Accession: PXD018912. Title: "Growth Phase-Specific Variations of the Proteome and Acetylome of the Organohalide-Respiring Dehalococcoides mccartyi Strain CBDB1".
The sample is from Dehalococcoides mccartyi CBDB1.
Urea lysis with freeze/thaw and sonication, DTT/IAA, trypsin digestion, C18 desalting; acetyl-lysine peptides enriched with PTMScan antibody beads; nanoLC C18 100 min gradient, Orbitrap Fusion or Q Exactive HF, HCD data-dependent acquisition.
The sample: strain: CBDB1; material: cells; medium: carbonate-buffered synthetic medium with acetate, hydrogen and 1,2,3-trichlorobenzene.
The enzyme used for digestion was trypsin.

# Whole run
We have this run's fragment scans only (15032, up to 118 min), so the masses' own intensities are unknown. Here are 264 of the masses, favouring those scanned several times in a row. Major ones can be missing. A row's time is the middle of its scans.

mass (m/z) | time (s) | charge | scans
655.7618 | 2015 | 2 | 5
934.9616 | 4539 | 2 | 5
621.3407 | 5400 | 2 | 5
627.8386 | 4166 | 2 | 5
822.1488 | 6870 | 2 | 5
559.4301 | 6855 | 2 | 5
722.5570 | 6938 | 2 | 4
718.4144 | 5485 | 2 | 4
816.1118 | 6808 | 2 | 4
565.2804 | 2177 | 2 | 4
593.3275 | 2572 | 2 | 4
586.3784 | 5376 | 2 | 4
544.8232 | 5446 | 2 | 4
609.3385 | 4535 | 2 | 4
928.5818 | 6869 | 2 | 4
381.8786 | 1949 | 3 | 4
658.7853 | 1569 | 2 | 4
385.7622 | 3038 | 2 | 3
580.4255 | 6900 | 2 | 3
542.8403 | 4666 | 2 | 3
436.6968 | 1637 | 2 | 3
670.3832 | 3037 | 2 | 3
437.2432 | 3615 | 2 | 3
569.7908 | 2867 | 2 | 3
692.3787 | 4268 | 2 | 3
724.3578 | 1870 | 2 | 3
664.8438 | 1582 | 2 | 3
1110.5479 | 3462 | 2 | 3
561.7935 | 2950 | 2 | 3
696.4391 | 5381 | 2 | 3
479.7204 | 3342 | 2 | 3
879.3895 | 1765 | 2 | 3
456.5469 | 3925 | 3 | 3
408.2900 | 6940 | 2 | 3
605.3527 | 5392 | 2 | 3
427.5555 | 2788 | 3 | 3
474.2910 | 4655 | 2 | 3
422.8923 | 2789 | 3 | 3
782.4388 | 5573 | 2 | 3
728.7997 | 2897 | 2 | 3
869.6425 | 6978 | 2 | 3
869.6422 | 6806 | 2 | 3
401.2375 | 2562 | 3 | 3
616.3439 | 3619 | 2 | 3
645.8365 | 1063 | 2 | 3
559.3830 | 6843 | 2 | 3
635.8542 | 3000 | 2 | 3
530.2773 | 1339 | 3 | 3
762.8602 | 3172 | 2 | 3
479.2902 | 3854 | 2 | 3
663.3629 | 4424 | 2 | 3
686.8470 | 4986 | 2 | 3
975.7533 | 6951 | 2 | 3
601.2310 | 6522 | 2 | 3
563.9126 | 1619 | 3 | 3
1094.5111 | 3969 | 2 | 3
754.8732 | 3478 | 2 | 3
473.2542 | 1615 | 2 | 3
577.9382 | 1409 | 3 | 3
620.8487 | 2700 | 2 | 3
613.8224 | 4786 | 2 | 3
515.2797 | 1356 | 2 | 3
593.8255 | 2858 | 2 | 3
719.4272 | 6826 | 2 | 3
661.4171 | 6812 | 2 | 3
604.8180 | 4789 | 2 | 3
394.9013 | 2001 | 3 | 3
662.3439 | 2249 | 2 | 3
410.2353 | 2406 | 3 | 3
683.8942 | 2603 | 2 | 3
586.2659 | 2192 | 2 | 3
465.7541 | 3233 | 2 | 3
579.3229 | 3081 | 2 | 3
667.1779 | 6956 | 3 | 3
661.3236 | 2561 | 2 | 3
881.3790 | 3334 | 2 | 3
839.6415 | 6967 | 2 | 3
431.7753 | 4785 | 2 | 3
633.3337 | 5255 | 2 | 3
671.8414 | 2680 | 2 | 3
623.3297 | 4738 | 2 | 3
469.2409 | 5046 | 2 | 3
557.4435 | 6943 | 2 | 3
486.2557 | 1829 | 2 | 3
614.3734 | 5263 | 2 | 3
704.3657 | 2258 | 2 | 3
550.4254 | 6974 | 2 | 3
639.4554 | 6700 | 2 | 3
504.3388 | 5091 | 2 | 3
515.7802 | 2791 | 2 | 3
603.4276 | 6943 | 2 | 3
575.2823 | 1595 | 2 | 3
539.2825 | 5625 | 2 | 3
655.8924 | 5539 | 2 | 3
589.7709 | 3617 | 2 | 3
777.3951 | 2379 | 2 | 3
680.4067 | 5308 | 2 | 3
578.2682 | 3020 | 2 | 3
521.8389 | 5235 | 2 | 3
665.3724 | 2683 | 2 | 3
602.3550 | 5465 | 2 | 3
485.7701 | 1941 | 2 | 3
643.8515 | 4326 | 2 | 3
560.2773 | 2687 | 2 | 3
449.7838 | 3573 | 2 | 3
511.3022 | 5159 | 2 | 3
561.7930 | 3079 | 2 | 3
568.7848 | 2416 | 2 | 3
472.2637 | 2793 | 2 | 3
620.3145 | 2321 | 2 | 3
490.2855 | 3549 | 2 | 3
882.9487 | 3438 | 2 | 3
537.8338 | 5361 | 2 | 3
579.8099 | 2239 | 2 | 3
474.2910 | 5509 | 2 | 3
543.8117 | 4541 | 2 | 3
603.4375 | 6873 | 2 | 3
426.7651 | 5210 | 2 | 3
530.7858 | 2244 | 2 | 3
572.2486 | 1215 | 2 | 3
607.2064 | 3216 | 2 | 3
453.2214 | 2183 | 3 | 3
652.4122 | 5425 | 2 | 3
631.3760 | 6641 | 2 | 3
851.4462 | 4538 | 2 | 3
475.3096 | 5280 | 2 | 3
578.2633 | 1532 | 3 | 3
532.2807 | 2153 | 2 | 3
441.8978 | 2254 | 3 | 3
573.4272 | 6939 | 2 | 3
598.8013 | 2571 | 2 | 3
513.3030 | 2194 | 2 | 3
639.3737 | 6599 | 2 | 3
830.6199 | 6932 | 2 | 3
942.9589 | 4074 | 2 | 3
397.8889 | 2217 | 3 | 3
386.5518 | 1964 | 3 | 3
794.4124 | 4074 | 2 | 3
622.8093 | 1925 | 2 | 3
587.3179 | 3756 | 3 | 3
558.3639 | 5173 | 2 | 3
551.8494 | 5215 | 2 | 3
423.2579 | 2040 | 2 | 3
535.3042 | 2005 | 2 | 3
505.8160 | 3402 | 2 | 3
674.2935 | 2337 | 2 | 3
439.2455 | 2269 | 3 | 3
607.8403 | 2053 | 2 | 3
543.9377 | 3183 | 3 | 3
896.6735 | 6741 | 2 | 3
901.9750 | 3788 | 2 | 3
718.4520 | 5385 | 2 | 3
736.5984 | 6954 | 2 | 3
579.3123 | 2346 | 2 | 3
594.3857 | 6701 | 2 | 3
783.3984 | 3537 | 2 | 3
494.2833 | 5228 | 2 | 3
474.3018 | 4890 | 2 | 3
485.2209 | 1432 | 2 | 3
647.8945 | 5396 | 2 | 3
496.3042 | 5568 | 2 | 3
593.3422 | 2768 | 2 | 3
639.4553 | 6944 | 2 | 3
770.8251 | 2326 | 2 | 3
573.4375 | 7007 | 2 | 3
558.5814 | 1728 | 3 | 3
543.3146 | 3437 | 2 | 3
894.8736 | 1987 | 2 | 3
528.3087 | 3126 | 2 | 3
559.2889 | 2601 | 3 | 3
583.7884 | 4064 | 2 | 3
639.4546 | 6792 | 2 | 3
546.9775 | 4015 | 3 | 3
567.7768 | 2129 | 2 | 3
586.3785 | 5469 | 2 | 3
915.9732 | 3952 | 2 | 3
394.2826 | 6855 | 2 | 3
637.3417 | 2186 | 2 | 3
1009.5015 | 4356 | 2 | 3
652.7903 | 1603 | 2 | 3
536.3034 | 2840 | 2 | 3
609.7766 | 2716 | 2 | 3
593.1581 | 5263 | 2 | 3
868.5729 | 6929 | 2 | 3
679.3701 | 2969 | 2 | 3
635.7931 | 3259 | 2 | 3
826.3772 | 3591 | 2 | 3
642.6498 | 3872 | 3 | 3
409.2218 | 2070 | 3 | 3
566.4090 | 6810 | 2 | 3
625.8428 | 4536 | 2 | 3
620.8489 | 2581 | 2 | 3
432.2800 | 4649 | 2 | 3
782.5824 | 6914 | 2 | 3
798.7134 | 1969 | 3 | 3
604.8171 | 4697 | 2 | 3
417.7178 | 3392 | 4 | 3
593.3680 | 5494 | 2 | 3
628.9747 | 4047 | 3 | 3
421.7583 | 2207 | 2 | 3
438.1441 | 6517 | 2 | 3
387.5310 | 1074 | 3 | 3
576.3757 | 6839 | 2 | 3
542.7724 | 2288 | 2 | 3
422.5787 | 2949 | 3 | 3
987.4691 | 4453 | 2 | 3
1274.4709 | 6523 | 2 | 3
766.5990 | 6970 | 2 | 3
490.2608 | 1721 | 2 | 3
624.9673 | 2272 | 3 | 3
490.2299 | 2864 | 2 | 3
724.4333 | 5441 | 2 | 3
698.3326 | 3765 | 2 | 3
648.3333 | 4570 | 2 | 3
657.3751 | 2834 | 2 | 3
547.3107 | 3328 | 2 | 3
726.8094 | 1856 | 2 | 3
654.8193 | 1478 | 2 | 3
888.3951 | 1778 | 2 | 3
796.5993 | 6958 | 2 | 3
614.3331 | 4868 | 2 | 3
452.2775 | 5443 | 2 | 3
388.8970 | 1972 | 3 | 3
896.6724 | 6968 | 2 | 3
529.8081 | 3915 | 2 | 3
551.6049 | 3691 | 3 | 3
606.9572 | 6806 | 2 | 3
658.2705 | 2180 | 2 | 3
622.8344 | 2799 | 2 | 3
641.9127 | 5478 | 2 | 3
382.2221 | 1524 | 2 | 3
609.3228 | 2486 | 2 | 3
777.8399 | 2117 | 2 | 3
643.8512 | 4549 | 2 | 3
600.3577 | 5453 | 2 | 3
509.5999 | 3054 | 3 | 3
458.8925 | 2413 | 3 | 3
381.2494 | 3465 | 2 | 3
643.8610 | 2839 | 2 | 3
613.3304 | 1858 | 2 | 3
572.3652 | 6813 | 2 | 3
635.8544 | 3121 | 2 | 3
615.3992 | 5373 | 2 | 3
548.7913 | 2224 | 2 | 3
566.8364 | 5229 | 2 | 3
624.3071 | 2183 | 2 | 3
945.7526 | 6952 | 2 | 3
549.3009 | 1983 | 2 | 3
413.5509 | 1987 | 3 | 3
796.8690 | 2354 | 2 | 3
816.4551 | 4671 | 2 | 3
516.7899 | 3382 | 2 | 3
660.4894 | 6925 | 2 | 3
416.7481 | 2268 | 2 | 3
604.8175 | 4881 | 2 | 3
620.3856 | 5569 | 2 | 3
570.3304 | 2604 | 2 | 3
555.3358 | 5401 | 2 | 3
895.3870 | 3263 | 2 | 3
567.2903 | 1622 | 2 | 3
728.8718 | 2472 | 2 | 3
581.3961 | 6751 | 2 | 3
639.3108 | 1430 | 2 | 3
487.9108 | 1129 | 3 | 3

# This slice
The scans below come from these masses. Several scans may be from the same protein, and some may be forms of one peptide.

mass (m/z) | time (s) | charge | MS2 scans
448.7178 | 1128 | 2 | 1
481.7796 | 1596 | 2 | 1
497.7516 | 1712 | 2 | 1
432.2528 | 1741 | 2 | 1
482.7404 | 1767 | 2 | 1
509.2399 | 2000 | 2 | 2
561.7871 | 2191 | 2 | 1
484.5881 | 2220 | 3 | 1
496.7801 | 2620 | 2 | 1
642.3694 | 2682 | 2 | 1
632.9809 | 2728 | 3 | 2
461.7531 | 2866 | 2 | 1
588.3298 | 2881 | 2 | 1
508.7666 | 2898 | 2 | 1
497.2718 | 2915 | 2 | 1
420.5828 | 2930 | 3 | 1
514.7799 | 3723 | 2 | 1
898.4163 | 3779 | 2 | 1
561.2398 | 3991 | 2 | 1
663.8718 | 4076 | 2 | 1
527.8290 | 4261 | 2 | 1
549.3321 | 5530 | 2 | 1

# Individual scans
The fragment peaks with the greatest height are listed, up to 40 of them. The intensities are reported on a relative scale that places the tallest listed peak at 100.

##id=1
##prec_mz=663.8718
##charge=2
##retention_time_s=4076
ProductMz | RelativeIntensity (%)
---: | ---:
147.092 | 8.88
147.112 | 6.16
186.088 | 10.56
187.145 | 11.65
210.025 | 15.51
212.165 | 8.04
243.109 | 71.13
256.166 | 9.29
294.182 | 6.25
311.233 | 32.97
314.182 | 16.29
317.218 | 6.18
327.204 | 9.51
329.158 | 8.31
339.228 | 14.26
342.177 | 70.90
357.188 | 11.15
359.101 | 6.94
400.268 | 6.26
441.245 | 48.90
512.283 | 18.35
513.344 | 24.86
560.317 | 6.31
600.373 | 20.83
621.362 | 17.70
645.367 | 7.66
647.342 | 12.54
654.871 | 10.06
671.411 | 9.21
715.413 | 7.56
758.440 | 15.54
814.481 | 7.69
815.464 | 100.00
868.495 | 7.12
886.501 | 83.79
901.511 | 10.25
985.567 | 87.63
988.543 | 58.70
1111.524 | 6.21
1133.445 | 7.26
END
Best candidate: (carb)-AAGVVAGSASPVGLK
Posterior probability: 90%
Ion assignments: 147.112 = y1; 186.088 = b2; 243.109 = b3; 256.166 = internal GVV; 314.182 = a4; 317.218 = y3; 327.204 = y7-H2O++; 342.177 = b4; 441.245 = b5; 512.283 = b6; 513.344 = y5; 600.373 = y6; 654.871 = precursor-H2O++; 671.411 = y7; 758.440 = y8; 815.464 = y9; 868.495 = y10-H2O; 886.501 = y10; 985.567 = y11

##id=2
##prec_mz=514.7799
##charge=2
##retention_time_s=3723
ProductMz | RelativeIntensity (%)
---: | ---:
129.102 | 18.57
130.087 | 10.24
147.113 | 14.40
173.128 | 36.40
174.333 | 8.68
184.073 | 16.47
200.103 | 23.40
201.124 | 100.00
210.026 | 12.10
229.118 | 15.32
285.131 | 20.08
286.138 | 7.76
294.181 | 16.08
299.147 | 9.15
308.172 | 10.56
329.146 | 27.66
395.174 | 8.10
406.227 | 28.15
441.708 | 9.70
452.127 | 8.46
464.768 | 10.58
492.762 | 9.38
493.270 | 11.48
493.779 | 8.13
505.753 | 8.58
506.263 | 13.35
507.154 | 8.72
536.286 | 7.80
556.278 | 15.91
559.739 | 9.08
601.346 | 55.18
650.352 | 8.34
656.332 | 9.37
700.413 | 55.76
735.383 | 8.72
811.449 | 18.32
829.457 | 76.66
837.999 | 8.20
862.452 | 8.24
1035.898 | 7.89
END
Best candidate: (carb)-GVEVGHIFK
Posterior probability: 85%
Ion assignments: 129.102 = y1-H2O; 130.087 = y1-NH3; 147.113 = y1; 200.103 = b2; 201.124 = internal VE-CO; 229.118 = internal VE; 286.138 = internal EVG; 294.181 = y2; 308.172 = internal GHI; 329.146 = b3; 406.227 = y7-H2O++; 464.768 = y8++; 506.263 = precursor-NH3++; 601.346 = y5; 700.413 = y6; 735.383 = b7; 811.449 = y7-H2O; 829.457 = y7

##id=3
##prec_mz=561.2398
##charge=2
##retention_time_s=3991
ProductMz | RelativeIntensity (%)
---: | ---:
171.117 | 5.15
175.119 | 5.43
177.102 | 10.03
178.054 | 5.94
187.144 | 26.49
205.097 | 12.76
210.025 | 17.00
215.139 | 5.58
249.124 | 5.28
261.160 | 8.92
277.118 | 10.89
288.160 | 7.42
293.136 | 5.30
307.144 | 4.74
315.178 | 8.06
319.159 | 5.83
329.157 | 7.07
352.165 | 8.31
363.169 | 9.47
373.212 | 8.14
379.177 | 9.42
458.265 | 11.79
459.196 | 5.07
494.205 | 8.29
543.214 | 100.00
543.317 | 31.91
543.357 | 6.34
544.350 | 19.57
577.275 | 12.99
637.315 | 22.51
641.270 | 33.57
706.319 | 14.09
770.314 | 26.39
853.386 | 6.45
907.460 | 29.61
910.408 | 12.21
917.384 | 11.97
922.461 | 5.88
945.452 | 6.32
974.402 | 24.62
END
Best candidate: FGFEFDGM(ox)R
Posterior probability: 99%
Ion assignments: 175.119 = y1; 177.102 = a2; 205.097 = b2; 315.178 = y3-CH4SO; 352.165 = b3; 379.177 = y3; 459.196 = y7++; 494.205 = y4; 577.275 = y5-CH4SO; 641.270 = y5; 706.319 = y6-CH4SO; 770.314 = y6; 853.386 = y7-CH4SO; 910.408 = y8-CH4SO; 917.384 = y7; 974.402 = y8

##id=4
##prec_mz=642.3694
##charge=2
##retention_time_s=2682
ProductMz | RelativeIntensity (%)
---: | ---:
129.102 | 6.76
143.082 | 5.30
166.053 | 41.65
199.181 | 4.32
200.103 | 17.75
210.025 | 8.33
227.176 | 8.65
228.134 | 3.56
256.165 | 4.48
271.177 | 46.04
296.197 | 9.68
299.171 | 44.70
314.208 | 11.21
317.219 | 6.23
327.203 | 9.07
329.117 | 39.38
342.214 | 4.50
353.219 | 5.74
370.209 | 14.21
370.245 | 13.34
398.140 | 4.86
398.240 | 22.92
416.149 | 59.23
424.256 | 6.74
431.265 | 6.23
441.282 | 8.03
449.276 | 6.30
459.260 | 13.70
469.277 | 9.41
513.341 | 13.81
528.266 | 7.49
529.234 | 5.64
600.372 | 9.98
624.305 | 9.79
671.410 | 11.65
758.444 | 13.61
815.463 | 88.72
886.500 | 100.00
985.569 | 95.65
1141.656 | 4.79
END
Compared with scan 1, this peptide measures about 43.00 Da lighter. Shared peaks include that scan's y3, y5, y6, y7, y8, y9, y10 and y11. Shifted by that mass: that scan's b2 to 143.082, b3 to 200.103, b4 to 299.171, b5 to 398.240, b6 to 469.277.
Best candidate: AAGVVAGSASPVGLK
Posterior probability: 99%
Ion assignments: 129.102 = y1-H2O; 143.082 = b2; 200.103 = b3; 228.134 = internal AGV; 256.165 = internal GVV; 271.177 = a4; 299.171 = b4; 317.219 = y3; 327.203 = y7-H2O++; 370.245 = a5; 398.240 = b5; 441.282 = a6; 469.277 = b6; 513.341 = y5; 600.372 = y6; 671.410 = y7; 758.444 = y8; 815.463 = y9; 886.500 = y10; 985.569 = y11; 1141.656 = y13

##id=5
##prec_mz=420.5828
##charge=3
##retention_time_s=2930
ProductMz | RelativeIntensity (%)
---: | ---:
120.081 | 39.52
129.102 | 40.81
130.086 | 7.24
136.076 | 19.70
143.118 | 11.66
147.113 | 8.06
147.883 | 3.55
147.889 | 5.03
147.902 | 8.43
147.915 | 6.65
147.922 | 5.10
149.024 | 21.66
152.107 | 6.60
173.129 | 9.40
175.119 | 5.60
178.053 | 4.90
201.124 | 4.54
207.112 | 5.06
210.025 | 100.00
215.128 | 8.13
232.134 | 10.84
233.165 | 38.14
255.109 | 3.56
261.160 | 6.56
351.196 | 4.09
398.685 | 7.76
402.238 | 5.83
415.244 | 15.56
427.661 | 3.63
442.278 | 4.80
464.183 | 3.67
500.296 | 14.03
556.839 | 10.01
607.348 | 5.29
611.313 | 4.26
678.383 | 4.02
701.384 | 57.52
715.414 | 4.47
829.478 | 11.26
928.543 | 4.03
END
Best candidate: FLAVKPENTLK
Posterior probability: 99%
Ion assignments: 120.081 = Imm-F; 129.102 = y1-H2O; 130.086 = y1-NH3; 147.113 = y1; 233.165 = a2; 261.160 = b2; 351.196 = y6++; 415.244 = y7++; 500.296 = y9++; 556.839 = y10++; 701.384 = y6; 829.478 = y7; 928.543 = y8

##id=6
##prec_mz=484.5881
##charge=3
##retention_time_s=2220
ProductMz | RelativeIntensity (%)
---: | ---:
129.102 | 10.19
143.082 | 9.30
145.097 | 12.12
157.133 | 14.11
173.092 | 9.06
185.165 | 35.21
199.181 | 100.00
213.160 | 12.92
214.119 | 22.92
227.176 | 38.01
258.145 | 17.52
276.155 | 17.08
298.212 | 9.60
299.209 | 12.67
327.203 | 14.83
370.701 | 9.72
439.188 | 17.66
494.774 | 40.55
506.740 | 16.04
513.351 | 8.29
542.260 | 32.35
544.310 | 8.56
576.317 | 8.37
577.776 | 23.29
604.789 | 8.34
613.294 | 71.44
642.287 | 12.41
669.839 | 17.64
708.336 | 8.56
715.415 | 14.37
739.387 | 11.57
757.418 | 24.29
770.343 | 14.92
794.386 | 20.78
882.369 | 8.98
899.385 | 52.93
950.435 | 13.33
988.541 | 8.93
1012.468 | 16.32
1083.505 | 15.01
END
Best candidate: LLAAAIEQNHDEK
Posterior probability: 99%
Ion assignments: 129.102 = y1-H2O; 143.082 = internal AA; 199.181 = a2; 214.119 = internal AAA; 227.176 = b2; 258.145 = y2-H2O; 276.155 = y2; 298.212 = b3; 327.203 = internal LAAA; 506.740 = y8++; 542.260 = y9++; 577.776 = y10++; 613.294 = y11++; 642.287 = y5; 669.839 = y12++; 770.343 = y6; 899.385 = y7; 1012.468 = y8; 1083.505 = y9

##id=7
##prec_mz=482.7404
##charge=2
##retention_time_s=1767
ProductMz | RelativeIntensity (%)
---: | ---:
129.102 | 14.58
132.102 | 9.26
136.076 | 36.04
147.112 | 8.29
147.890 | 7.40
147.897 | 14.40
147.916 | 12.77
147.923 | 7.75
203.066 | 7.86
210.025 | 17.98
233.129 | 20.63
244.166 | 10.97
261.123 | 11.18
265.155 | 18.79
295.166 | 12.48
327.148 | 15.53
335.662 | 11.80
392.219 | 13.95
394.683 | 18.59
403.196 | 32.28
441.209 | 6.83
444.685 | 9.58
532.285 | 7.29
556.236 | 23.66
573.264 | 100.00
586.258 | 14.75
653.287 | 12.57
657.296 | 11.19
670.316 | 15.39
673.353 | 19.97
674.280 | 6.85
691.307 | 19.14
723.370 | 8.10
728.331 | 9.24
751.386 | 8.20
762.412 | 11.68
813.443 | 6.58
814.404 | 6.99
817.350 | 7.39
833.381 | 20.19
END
Best candidate: SDKQNPYI
Posterior probability: 95%
Ion assignments: 132.102 = y1; 136.076 = Imm-Y; 203.066 = b2; 233.129 = internal PY-CO; 261.123 = internal PY; 295.166 = y2; 327.148 = b6-NH3++; 335.662 = b6++; 392.219 = y3; 441.209 = b4-H2O; 556.236 = b5-NH3; 573.264 = b5; 653.287 = b6-NH3; 670.316 = b6; 762.412 = y6; 833.381 = b7

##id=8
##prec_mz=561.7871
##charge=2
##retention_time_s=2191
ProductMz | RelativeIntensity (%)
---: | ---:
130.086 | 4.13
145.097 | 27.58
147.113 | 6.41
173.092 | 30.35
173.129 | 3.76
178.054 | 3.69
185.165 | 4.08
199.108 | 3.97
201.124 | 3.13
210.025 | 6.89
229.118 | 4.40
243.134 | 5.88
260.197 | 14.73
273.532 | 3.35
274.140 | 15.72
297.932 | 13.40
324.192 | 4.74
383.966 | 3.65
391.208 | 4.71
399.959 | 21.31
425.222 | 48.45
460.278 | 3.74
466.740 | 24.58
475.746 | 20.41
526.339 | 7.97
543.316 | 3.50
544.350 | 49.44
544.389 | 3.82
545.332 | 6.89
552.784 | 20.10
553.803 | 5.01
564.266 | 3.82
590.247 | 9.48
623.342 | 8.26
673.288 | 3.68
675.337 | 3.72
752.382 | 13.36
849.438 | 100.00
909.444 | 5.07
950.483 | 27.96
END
Best candidate: TATPEYAELK
Posterior probability: 99%
Ion assignments: 130.086 = y1-NH3; 145.097 = a2; 147.113 = y1; 173.092 = b2; 199.108 = internal TP; 243.134 = internal EL; 260.197 = y2; 274.140 = b3; 425.222 = y7++; 460.278 = y4; 466.740 = y8-H2O++; 475.746 = y8++; 552.784 = precursor-H2O++; 590.247 = internal PEYAE; 623.342 = y5; 752.382 = y6; 849.438 = y7; 950.483 = y8

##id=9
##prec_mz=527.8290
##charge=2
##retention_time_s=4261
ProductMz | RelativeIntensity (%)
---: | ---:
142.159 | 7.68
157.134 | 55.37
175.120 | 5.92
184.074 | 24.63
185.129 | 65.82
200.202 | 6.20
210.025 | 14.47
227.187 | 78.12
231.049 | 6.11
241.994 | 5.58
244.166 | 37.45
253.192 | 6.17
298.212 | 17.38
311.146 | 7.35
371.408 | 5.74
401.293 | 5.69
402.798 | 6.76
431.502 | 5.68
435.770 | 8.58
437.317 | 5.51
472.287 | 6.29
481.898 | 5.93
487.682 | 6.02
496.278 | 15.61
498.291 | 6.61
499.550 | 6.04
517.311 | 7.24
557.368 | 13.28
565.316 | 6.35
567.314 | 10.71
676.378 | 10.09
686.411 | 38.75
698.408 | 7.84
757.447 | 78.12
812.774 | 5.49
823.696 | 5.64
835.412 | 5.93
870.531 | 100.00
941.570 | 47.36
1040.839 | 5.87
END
Best candidate: IALAELSIPK
Posterior probability: 99%
Ion assignments: 157.134 = a2; 185.129 = b2; 244.166 = y2; 298.212 = b3; 435.770 = y8++; 498.291 = b5; 557.368 = y5; 686.411 = y6; 698.408 = b7; 757.447 = y7; 870.531 = y8; 941.570 = y9

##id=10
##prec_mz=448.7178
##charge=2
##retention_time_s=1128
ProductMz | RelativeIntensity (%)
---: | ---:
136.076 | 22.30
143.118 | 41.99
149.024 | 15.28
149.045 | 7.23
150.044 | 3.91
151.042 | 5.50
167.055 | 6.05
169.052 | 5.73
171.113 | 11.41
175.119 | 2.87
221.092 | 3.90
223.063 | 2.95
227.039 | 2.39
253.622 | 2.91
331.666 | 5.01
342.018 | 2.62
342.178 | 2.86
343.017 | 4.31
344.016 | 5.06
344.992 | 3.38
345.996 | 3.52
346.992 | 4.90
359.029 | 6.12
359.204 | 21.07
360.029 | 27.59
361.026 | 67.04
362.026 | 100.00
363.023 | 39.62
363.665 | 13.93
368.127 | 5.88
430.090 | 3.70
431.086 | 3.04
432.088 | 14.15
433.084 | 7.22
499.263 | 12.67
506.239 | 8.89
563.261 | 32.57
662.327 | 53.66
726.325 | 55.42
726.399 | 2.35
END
Best candidate: AVYGM(ox)PSR
Posterior probability: 85%
Ion assignments: 136.076 = Imm-Y; 143.118 = a2; 171.113 = b2; 175.119 = y1; 253.622 = y4++; 331.666 = y6-CH4SO++; 342.178 = y3-NH3; 359.204 = y3; 363.665 = y6++; 368.127 = internal YGM(ox); 499.263 = y5-CH4SO; 506.239 = y4; 563.261 = y5; 662.327 = y6-CH4SO; 726.325 = y6

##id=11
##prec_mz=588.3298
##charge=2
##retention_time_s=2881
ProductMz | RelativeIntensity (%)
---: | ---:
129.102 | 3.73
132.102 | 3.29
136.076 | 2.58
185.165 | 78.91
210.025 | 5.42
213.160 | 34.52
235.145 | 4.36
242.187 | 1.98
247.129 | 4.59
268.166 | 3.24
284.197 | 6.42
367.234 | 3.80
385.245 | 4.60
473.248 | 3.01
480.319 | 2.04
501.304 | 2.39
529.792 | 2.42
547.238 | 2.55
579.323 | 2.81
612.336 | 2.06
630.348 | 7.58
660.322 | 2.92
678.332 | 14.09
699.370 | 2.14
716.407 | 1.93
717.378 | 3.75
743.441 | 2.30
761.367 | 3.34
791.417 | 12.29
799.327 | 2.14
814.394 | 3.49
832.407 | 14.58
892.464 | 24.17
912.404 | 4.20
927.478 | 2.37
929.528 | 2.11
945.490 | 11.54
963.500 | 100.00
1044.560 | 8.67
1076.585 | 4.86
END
Best candidate: VIATIKSESDL
Posterior probability: 99%
Ion assignments: 132.102 = y1; 185.165 = a2; 213.160 = b2; 242.187 = internal IK; 247.129 = y2; 284.197 = b3; 367.234 = b4-H2O; 385.245 = b4; 473.248 = y9-H2O++; 480.319 = b5-H2O; 529.792 = y10-H2O++; 579.323 = precursor-H2O++; 660.322 = y6-H2O; 678.332 = y6; 791.417 = y7; 892.464 = y8; 929.528 = b9; 945.490 = y9-H2O; 963.500 = y9; 1044.560 = b10; 1076.585 = y10

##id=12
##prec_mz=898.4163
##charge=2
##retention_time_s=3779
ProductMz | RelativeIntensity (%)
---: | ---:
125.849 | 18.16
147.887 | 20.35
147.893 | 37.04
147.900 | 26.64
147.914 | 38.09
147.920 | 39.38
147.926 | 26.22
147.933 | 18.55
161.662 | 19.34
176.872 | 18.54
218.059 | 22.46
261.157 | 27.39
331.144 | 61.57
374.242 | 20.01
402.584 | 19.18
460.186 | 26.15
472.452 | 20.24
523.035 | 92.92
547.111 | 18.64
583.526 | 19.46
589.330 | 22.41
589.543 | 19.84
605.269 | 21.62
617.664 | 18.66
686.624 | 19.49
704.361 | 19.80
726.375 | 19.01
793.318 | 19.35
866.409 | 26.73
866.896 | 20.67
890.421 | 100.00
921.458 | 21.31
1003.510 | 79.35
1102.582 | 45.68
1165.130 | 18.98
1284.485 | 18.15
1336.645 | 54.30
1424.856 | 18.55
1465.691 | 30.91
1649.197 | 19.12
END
Best candidate: C(cam)GLESM(ox)VIDADSGAIGGK
Posterior probability: 99%
Ion assignments: 218.059 = b2; 261.157 = y3; 331.144 = b3; 374.242 = y4; 460.186 = b4; 589.330 = y7; 704.361 = y8; 793.318 = b7; 890.421 = y10; 1003.510 = y11; 1102.582 = y12; 1336.645 = y14; 1465.691 = y15

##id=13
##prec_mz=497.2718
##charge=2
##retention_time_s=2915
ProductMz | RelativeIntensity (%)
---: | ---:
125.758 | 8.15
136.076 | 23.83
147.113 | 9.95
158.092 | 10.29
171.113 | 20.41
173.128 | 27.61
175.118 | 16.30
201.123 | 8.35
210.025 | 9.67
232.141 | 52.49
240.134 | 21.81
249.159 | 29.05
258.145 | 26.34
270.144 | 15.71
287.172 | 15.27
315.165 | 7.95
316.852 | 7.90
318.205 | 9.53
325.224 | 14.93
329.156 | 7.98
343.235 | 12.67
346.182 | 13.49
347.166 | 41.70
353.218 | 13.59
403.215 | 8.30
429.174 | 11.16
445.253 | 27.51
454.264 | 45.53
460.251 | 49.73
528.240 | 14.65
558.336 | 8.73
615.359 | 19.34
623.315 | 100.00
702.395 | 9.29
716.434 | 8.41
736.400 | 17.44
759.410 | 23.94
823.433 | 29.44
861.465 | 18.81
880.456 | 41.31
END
Best candidate: LGSIYIN(deam)GR
Posterior probability: 98%
Ion assignments: 136.076 = Imm-Y; 158.092 = y1-NH3; 171.113 = b2; 173.128 = internal SI-CO; 175.118 = y1; 201.123 = internal SI; 232.141 = y2; 240.134 = b3-H2O; 258.145 = b3; 329.156 = y3-H2O; 347.166 = y3; 353.218 = b4-H2O; 403.215 = y7-H2O++; 460.251 = y4; 623.315 = y5; 736.400 = y6; 823.433 = y7; 880.456 = y8

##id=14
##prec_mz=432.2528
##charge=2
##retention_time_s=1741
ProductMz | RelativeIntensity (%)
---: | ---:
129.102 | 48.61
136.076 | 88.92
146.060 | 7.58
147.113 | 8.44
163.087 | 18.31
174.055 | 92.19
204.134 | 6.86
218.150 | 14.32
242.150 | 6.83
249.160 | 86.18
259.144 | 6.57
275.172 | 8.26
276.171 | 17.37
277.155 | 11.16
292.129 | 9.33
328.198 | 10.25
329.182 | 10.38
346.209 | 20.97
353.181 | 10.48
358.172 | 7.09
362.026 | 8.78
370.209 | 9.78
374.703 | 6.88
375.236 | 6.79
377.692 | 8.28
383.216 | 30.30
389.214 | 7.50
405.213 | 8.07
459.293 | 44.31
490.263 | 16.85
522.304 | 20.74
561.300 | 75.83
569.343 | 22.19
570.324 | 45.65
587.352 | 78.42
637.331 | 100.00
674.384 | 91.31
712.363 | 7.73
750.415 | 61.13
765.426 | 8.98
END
Best candidate: LYQIQAK
Posterior probability: 95%
Ion assignments: 129.102 = y1-H2O; 136.076 = Imm-Y; 147.113 = y1; 218.150 = y2; 242.150 = internal QI; 249.160 = a2; 259.144 = b2-H2O; 277.155 = b2; 292.129 = internal YQ; 328.198 = y3-H2O; 329.182 = y3-NH3; 346.209 = y3; 370.209 = internal QIQ; 405.213 = b3; 459.293 = y4; 570.324 = y5-NH3; 587.352 = y5; 750.415 = y6
Likely co-fragmented peptide: VKDFISR, 2+, precursor 432.75. Ions: 375.236 = y3; 490.263 = b4; 522.304 = y4; 637.331 = y5; 765.426 = y6

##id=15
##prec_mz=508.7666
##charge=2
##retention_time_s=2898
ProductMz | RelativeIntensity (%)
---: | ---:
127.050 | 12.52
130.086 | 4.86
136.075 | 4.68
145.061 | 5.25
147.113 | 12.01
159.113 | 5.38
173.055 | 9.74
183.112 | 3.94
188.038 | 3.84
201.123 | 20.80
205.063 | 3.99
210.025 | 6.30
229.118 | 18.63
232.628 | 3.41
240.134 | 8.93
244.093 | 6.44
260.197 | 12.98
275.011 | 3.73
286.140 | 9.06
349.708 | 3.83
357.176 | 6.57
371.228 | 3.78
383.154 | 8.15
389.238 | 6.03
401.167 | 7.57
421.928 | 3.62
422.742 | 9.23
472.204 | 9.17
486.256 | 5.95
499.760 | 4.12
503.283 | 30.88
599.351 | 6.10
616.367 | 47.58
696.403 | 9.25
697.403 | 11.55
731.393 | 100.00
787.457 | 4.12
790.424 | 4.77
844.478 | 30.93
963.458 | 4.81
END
Best candidate: GDLDINEIK
Posterior probability: 99%
Ion assignments: 130.086 = y1-NH3; 145.061 = a2; 147.113 = y1; 173.055 = b2; 201.123 = internal DL-CO; 229.118 = internal DL; 244.093 = internal NE; 260.197 = y2; 286.140 = b3; 357.176 = internal INE; 371.228 = y3-H2O; 383.154 = b4-H2O; 389.238 = y3; 401.167 = b4; 422.742 = y7++; 472.204 = internal DINE; 486.256 = y4-NH3; 499.760 = precursor-H2O++; 503.283 = y4; 616.367 = y5; 731.393 = y6; 844.478 = y7

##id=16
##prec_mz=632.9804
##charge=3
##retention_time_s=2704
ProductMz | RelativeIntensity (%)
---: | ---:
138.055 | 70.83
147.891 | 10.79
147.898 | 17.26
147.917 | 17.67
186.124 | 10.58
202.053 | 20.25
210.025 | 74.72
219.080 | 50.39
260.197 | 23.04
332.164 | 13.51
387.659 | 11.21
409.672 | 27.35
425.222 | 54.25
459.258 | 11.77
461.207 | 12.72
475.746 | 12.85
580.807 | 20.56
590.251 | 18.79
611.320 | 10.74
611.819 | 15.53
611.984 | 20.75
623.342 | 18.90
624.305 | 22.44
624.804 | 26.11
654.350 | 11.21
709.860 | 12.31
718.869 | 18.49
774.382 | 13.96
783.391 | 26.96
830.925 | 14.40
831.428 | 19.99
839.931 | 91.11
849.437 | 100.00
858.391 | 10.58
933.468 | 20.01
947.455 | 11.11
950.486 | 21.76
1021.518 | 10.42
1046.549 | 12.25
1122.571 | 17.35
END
Compared with scan 8, the neutral mass is about 774.36 Da heavier. The peaks in common include scan 8's y2, y5, y7, y7++, y8 and y8++. Shifted by that mass: that scan's b2 to 947.455 (b9 here).
Best candidate: AM(ox)LEEGKTATPEYAELK
Posterior probability: 99%
Ion assignments: 186.124 = internal GK; 219.080 = b2; 260.197 = y2; 332.164 = b3; 425.222 = y7++; 461.207 = b4; 475.746 = y8++; 590.251 = b5; 623.342 = y5; 654.350 = y12++; 709.860 = y13-H2O++; 718.869 = y13++; 774.382 = y14-H2O++; 783.391 = y14++; 830.925 = y15-H2O++; 831.428 = y7-H2O; 839.931 = y15++; 849.437 = y7; 947.455 = b9; 950.486 = y8; 1021.518 = y9; 1122.571 = y10

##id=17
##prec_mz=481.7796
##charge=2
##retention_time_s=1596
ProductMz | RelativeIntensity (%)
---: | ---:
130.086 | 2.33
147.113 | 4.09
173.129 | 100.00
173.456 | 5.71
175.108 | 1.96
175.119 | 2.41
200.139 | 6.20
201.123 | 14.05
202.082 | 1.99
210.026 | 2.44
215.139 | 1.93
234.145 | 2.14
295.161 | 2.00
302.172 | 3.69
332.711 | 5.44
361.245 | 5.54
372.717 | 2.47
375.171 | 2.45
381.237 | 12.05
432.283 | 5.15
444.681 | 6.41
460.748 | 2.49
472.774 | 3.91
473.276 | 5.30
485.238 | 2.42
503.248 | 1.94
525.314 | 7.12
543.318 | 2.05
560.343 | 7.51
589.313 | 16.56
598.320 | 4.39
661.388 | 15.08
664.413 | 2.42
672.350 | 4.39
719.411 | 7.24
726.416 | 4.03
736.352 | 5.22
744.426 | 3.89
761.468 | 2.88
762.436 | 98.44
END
Best candidate: SITTQATLK
Posterior probability: 99%
Ion assignments: 130.086 = y1-NH3; 147.113 = y1; 173.129 = a2; 201.123 = b2; 215.139 = internal IT; 302.172 = b3; 361.245 = y3; 372.717 = y7-H2O++; 432.283 = y4; 472.774 = precursor-H2O++; 543.318 = y5-NH3; 560.343 = y5; 661.388 = y6; 744.426 = y7-H2O; 762.436 = y7

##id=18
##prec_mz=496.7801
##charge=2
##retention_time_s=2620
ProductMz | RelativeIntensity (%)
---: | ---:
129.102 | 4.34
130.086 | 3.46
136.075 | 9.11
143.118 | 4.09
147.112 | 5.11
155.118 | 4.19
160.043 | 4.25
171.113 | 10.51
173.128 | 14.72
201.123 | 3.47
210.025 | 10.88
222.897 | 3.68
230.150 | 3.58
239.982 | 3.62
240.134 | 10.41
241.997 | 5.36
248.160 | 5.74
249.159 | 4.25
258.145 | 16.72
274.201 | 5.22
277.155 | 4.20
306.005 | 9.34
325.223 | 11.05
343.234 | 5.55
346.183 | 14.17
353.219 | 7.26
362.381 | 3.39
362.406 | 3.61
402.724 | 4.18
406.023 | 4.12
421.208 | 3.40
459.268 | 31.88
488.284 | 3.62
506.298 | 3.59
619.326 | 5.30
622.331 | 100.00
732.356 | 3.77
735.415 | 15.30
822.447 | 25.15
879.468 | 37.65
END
Relative to scan 13, this peptide measures about 0.98 Da lighter. Shared peaks include scan 13's b2 and b3. Moved by the same mass: that scan's y3 to 346.183, y4 to 459.268, y5 to 622.331, y6 to 735.415, y7 to 822.447.
Best candidate: LGSIYINGR
Posterior probability: 99%
Ion assignments: 136.075 = Imm-Y; 143.118 = a2; 171.113 = b2; 173.128 = internal SI-CO; 201.123 = internal SI; 230.150 = a3; 240.134 = b3-H2O; 249.159 = internal IY-CO; 258.145 = b3; 277.155 = internal IY; 346.183 = y3; 353.219 = b4-H2O; 402.724 = y7-H2O++; 421.208 = internal GSIY; 459.268 = y4; 622.331 = y5; 735.415 = y6; 822.447 = y7; 879.468 = y8

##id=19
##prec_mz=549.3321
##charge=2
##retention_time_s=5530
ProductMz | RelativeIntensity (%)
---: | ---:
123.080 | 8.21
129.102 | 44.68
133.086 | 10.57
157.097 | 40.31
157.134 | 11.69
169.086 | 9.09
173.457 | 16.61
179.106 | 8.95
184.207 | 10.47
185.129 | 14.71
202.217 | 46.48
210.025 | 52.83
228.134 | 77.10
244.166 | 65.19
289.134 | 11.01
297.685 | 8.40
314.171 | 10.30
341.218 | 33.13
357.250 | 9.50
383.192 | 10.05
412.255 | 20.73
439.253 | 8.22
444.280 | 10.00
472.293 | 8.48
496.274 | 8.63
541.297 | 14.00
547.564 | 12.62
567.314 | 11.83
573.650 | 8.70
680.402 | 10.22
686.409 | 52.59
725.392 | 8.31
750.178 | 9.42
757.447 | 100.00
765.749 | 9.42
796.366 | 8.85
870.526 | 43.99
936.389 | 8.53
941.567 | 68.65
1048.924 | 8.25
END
Against scan 9, this peptide measures about 43.01 Da heavier. Recurring here: scan 9's y2, y6, y7, y8 and y9. Moved by the same mass: that scan's b2 to 228.134, b3 to 341.218, b5 to 541.297.
Best candidate: (carb)-IALAELSIPK
Posterior probability: 90%
Ion assignments: 129.102 = a1; 157.097 = b1; 157.134 = internal AL-CO; 185.129 = internal AL; 228.134 = b2; 244.166 = y2; 314.171 = internal LAE; 341.218 = b3; 357.250 = y3; 412.255 = b4; 444.280 = y4; 541.297 = b5; 686.409 = y6; 757.447 = y7; 870.526 = y8; 941.567 = y9

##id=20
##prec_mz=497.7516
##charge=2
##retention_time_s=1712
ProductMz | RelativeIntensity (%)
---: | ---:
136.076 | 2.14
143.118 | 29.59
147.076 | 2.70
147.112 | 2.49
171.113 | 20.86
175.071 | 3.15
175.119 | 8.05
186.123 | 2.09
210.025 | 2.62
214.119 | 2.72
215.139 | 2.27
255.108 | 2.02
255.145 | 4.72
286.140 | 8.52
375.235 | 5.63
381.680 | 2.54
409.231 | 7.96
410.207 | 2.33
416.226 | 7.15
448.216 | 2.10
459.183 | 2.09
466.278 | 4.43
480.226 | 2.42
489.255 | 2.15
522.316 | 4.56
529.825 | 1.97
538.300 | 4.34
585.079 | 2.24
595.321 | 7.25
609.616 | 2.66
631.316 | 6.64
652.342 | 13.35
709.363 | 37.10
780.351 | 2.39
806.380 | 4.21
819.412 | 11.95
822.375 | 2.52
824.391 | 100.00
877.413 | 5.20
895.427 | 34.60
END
Best candidate: VADGGGYSIR
Posterior probability: 99%
Ion assignments: 136.076 = Imm-Y; 143.118 = a2; 171.113 = b2; 175.119 = y1; 286.140 = b3; 375.235 = y3; 448.216 = y9++; 538.300 = y4; 595.321 = y5; 652.342 = y6; 709.363 = y7; 806.380 = y8-H2O; 824.391 = y8; 877.413 = y9-H2O; 895.427 = y9

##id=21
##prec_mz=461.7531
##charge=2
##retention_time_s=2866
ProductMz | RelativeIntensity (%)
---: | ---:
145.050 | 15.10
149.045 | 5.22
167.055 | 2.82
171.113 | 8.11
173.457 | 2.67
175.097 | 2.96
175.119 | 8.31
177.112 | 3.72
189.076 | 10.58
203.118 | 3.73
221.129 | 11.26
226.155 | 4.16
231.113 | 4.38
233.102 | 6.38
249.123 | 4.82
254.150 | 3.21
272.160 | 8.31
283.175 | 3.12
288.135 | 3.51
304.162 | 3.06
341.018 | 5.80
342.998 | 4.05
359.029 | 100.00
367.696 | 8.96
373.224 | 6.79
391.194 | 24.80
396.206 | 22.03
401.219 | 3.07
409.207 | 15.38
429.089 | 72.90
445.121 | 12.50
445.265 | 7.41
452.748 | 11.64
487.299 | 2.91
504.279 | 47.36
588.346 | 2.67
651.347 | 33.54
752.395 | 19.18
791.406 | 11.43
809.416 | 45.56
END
Best candidate: LGTFLSER
Posterior probability: 99%
Ion assignments: 171.113 = b2; 175.119 = y1; 221.129 = internal TF-CO; 231.113 = internal TF-H2O; 249.123 = internal TF; 254.150 = b3-H2O; 272.160 = b3; 304.162 = y2; 367.696 = y6-H2O++; 391.194 = y3; 396.206 = y7-H2O++; 401.219 = b4-H2O; 452.748 = precursor-H2O++; 504.279 = y4; 651.347 = y5; 752.395 = y6; 791.406 = y7-H2O; 809.416 = y7

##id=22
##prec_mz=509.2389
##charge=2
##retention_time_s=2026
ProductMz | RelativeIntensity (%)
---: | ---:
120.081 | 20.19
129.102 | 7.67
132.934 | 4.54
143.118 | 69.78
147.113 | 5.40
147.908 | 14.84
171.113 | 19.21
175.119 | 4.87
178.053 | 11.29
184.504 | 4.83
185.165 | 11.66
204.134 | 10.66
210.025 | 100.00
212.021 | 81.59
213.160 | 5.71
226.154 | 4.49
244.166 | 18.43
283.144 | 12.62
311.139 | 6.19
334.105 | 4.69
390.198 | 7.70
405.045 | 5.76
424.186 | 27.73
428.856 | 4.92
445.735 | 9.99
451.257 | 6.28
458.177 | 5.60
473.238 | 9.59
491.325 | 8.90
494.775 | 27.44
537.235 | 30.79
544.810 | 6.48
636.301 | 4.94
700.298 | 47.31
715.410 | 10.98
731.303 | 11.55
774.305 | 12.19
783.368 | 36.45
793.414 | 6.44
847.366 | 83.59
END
Best candidate: AVFYM(ox)ADGK
Posterior probability: 99%
Ion assignments: 120.081 = Imm-F; 129.102 = y1-H2O; 143.118 = a2; 147.113 = y1; 171.113 = b2; 204.134 = y2; 283.144 = internal FY-CO; 311.139 = internal FY; 334.105 = internal M(ox)AD; 390.198 = y4; 424.186 = y7++; 458.177 = internal FYM(ox); 473.238 = y5-CH4SO; 537.235 = y5; 636.301 = y6-CH4SO; 700.298 = y6; 783.368 = y7-CH4SO; 847.366 = y7

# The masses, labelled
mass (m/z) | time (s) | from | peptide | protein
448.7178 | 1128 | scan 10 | AVYGM(ox)PSR | Uncharacterized protein (A0A916KMY9)
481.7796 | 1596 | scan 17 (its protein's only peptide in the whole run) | SITTQATLK | DUF7305 domain-containing protein (A0A916KN19) (rests on one peptide)
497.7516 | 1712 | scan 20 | VADGGGYSIR | Uncharacterized protein (A0A916KMY9)
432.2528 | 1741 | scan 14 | LYQIQAK | proS
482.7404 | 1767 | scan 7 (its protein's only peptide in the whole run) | SDKQNPYI | cbdbA671 (rests on one peptide)
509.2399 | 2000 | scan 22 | AVFYM(ox)ADGK | proS
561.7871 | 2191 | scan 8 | TATPEYAELK | sodA
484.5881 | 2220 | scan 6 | LLAAAIEQNHDEK | proS
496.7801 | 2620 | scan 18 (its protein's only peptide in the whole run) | LGSIYINGR | fepC (rests on one peptide)
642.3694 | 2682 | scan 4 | AAGVVAGSASPVGLK | proS
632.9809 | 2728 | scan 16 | AM(ox)LEEGKTATPEYAELK | sodA
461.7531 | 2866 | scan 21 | LGTFLSER | proS
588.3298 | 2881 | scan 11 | VIATIKSESDL | proS
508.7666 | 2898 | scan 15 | GDLDINEIK | proS
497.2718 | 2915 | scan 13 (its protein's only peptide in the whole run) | LGSIYIN(deam)GR | fepC (rests on one peptide)
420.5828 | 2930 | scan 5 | FLAVKPENTLK | proS
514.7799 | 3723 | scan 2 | (carb)-GVEVGHIFK | proS
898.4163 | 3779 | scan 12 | C(cam)GLESM(ox)VIDADSGAIGGK | proS
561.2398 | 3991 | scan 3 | FGFEFDGM(ox)R | sodA
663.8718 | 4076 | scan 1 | (carb)-AAGVVAGSASPVGLK | proS
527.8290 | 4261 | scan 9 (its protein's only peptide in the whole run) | IALAELSIPK | Uncharacterized protein (A0A916KNJ1) (rests on one peptide)
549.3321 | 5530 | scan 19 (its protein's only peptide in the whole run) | (carb)-IALAELSIPK | Uncharacterized protein (A0A916KNJ1) (rests on one peptide)

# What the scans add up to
- Scans 1, 2, 4, 5, 6, 11, 12, 14, 15, 21 and 22: 10 peptides of Proline--tRNA ligase (proS, Q3ZZD0). These scans cover residues 132-138, 188-205, 268-287, 295-303, 323-337, 402-418, 445-457 and 559-569 of its 569 residues.
- Scans 3, 8 and 16: 3 peptides of superoxide dismutase (sodA, A0A916KMI9). These scans cover residues 44-60 and 63-71 of its 192 residues.
- Scans 10 and 20: 2 peptides of Uncharacterized protein (cbdbA1213, A0A916KMY9). These scans cover residues 40-49 and 67-74 of its 88 residues.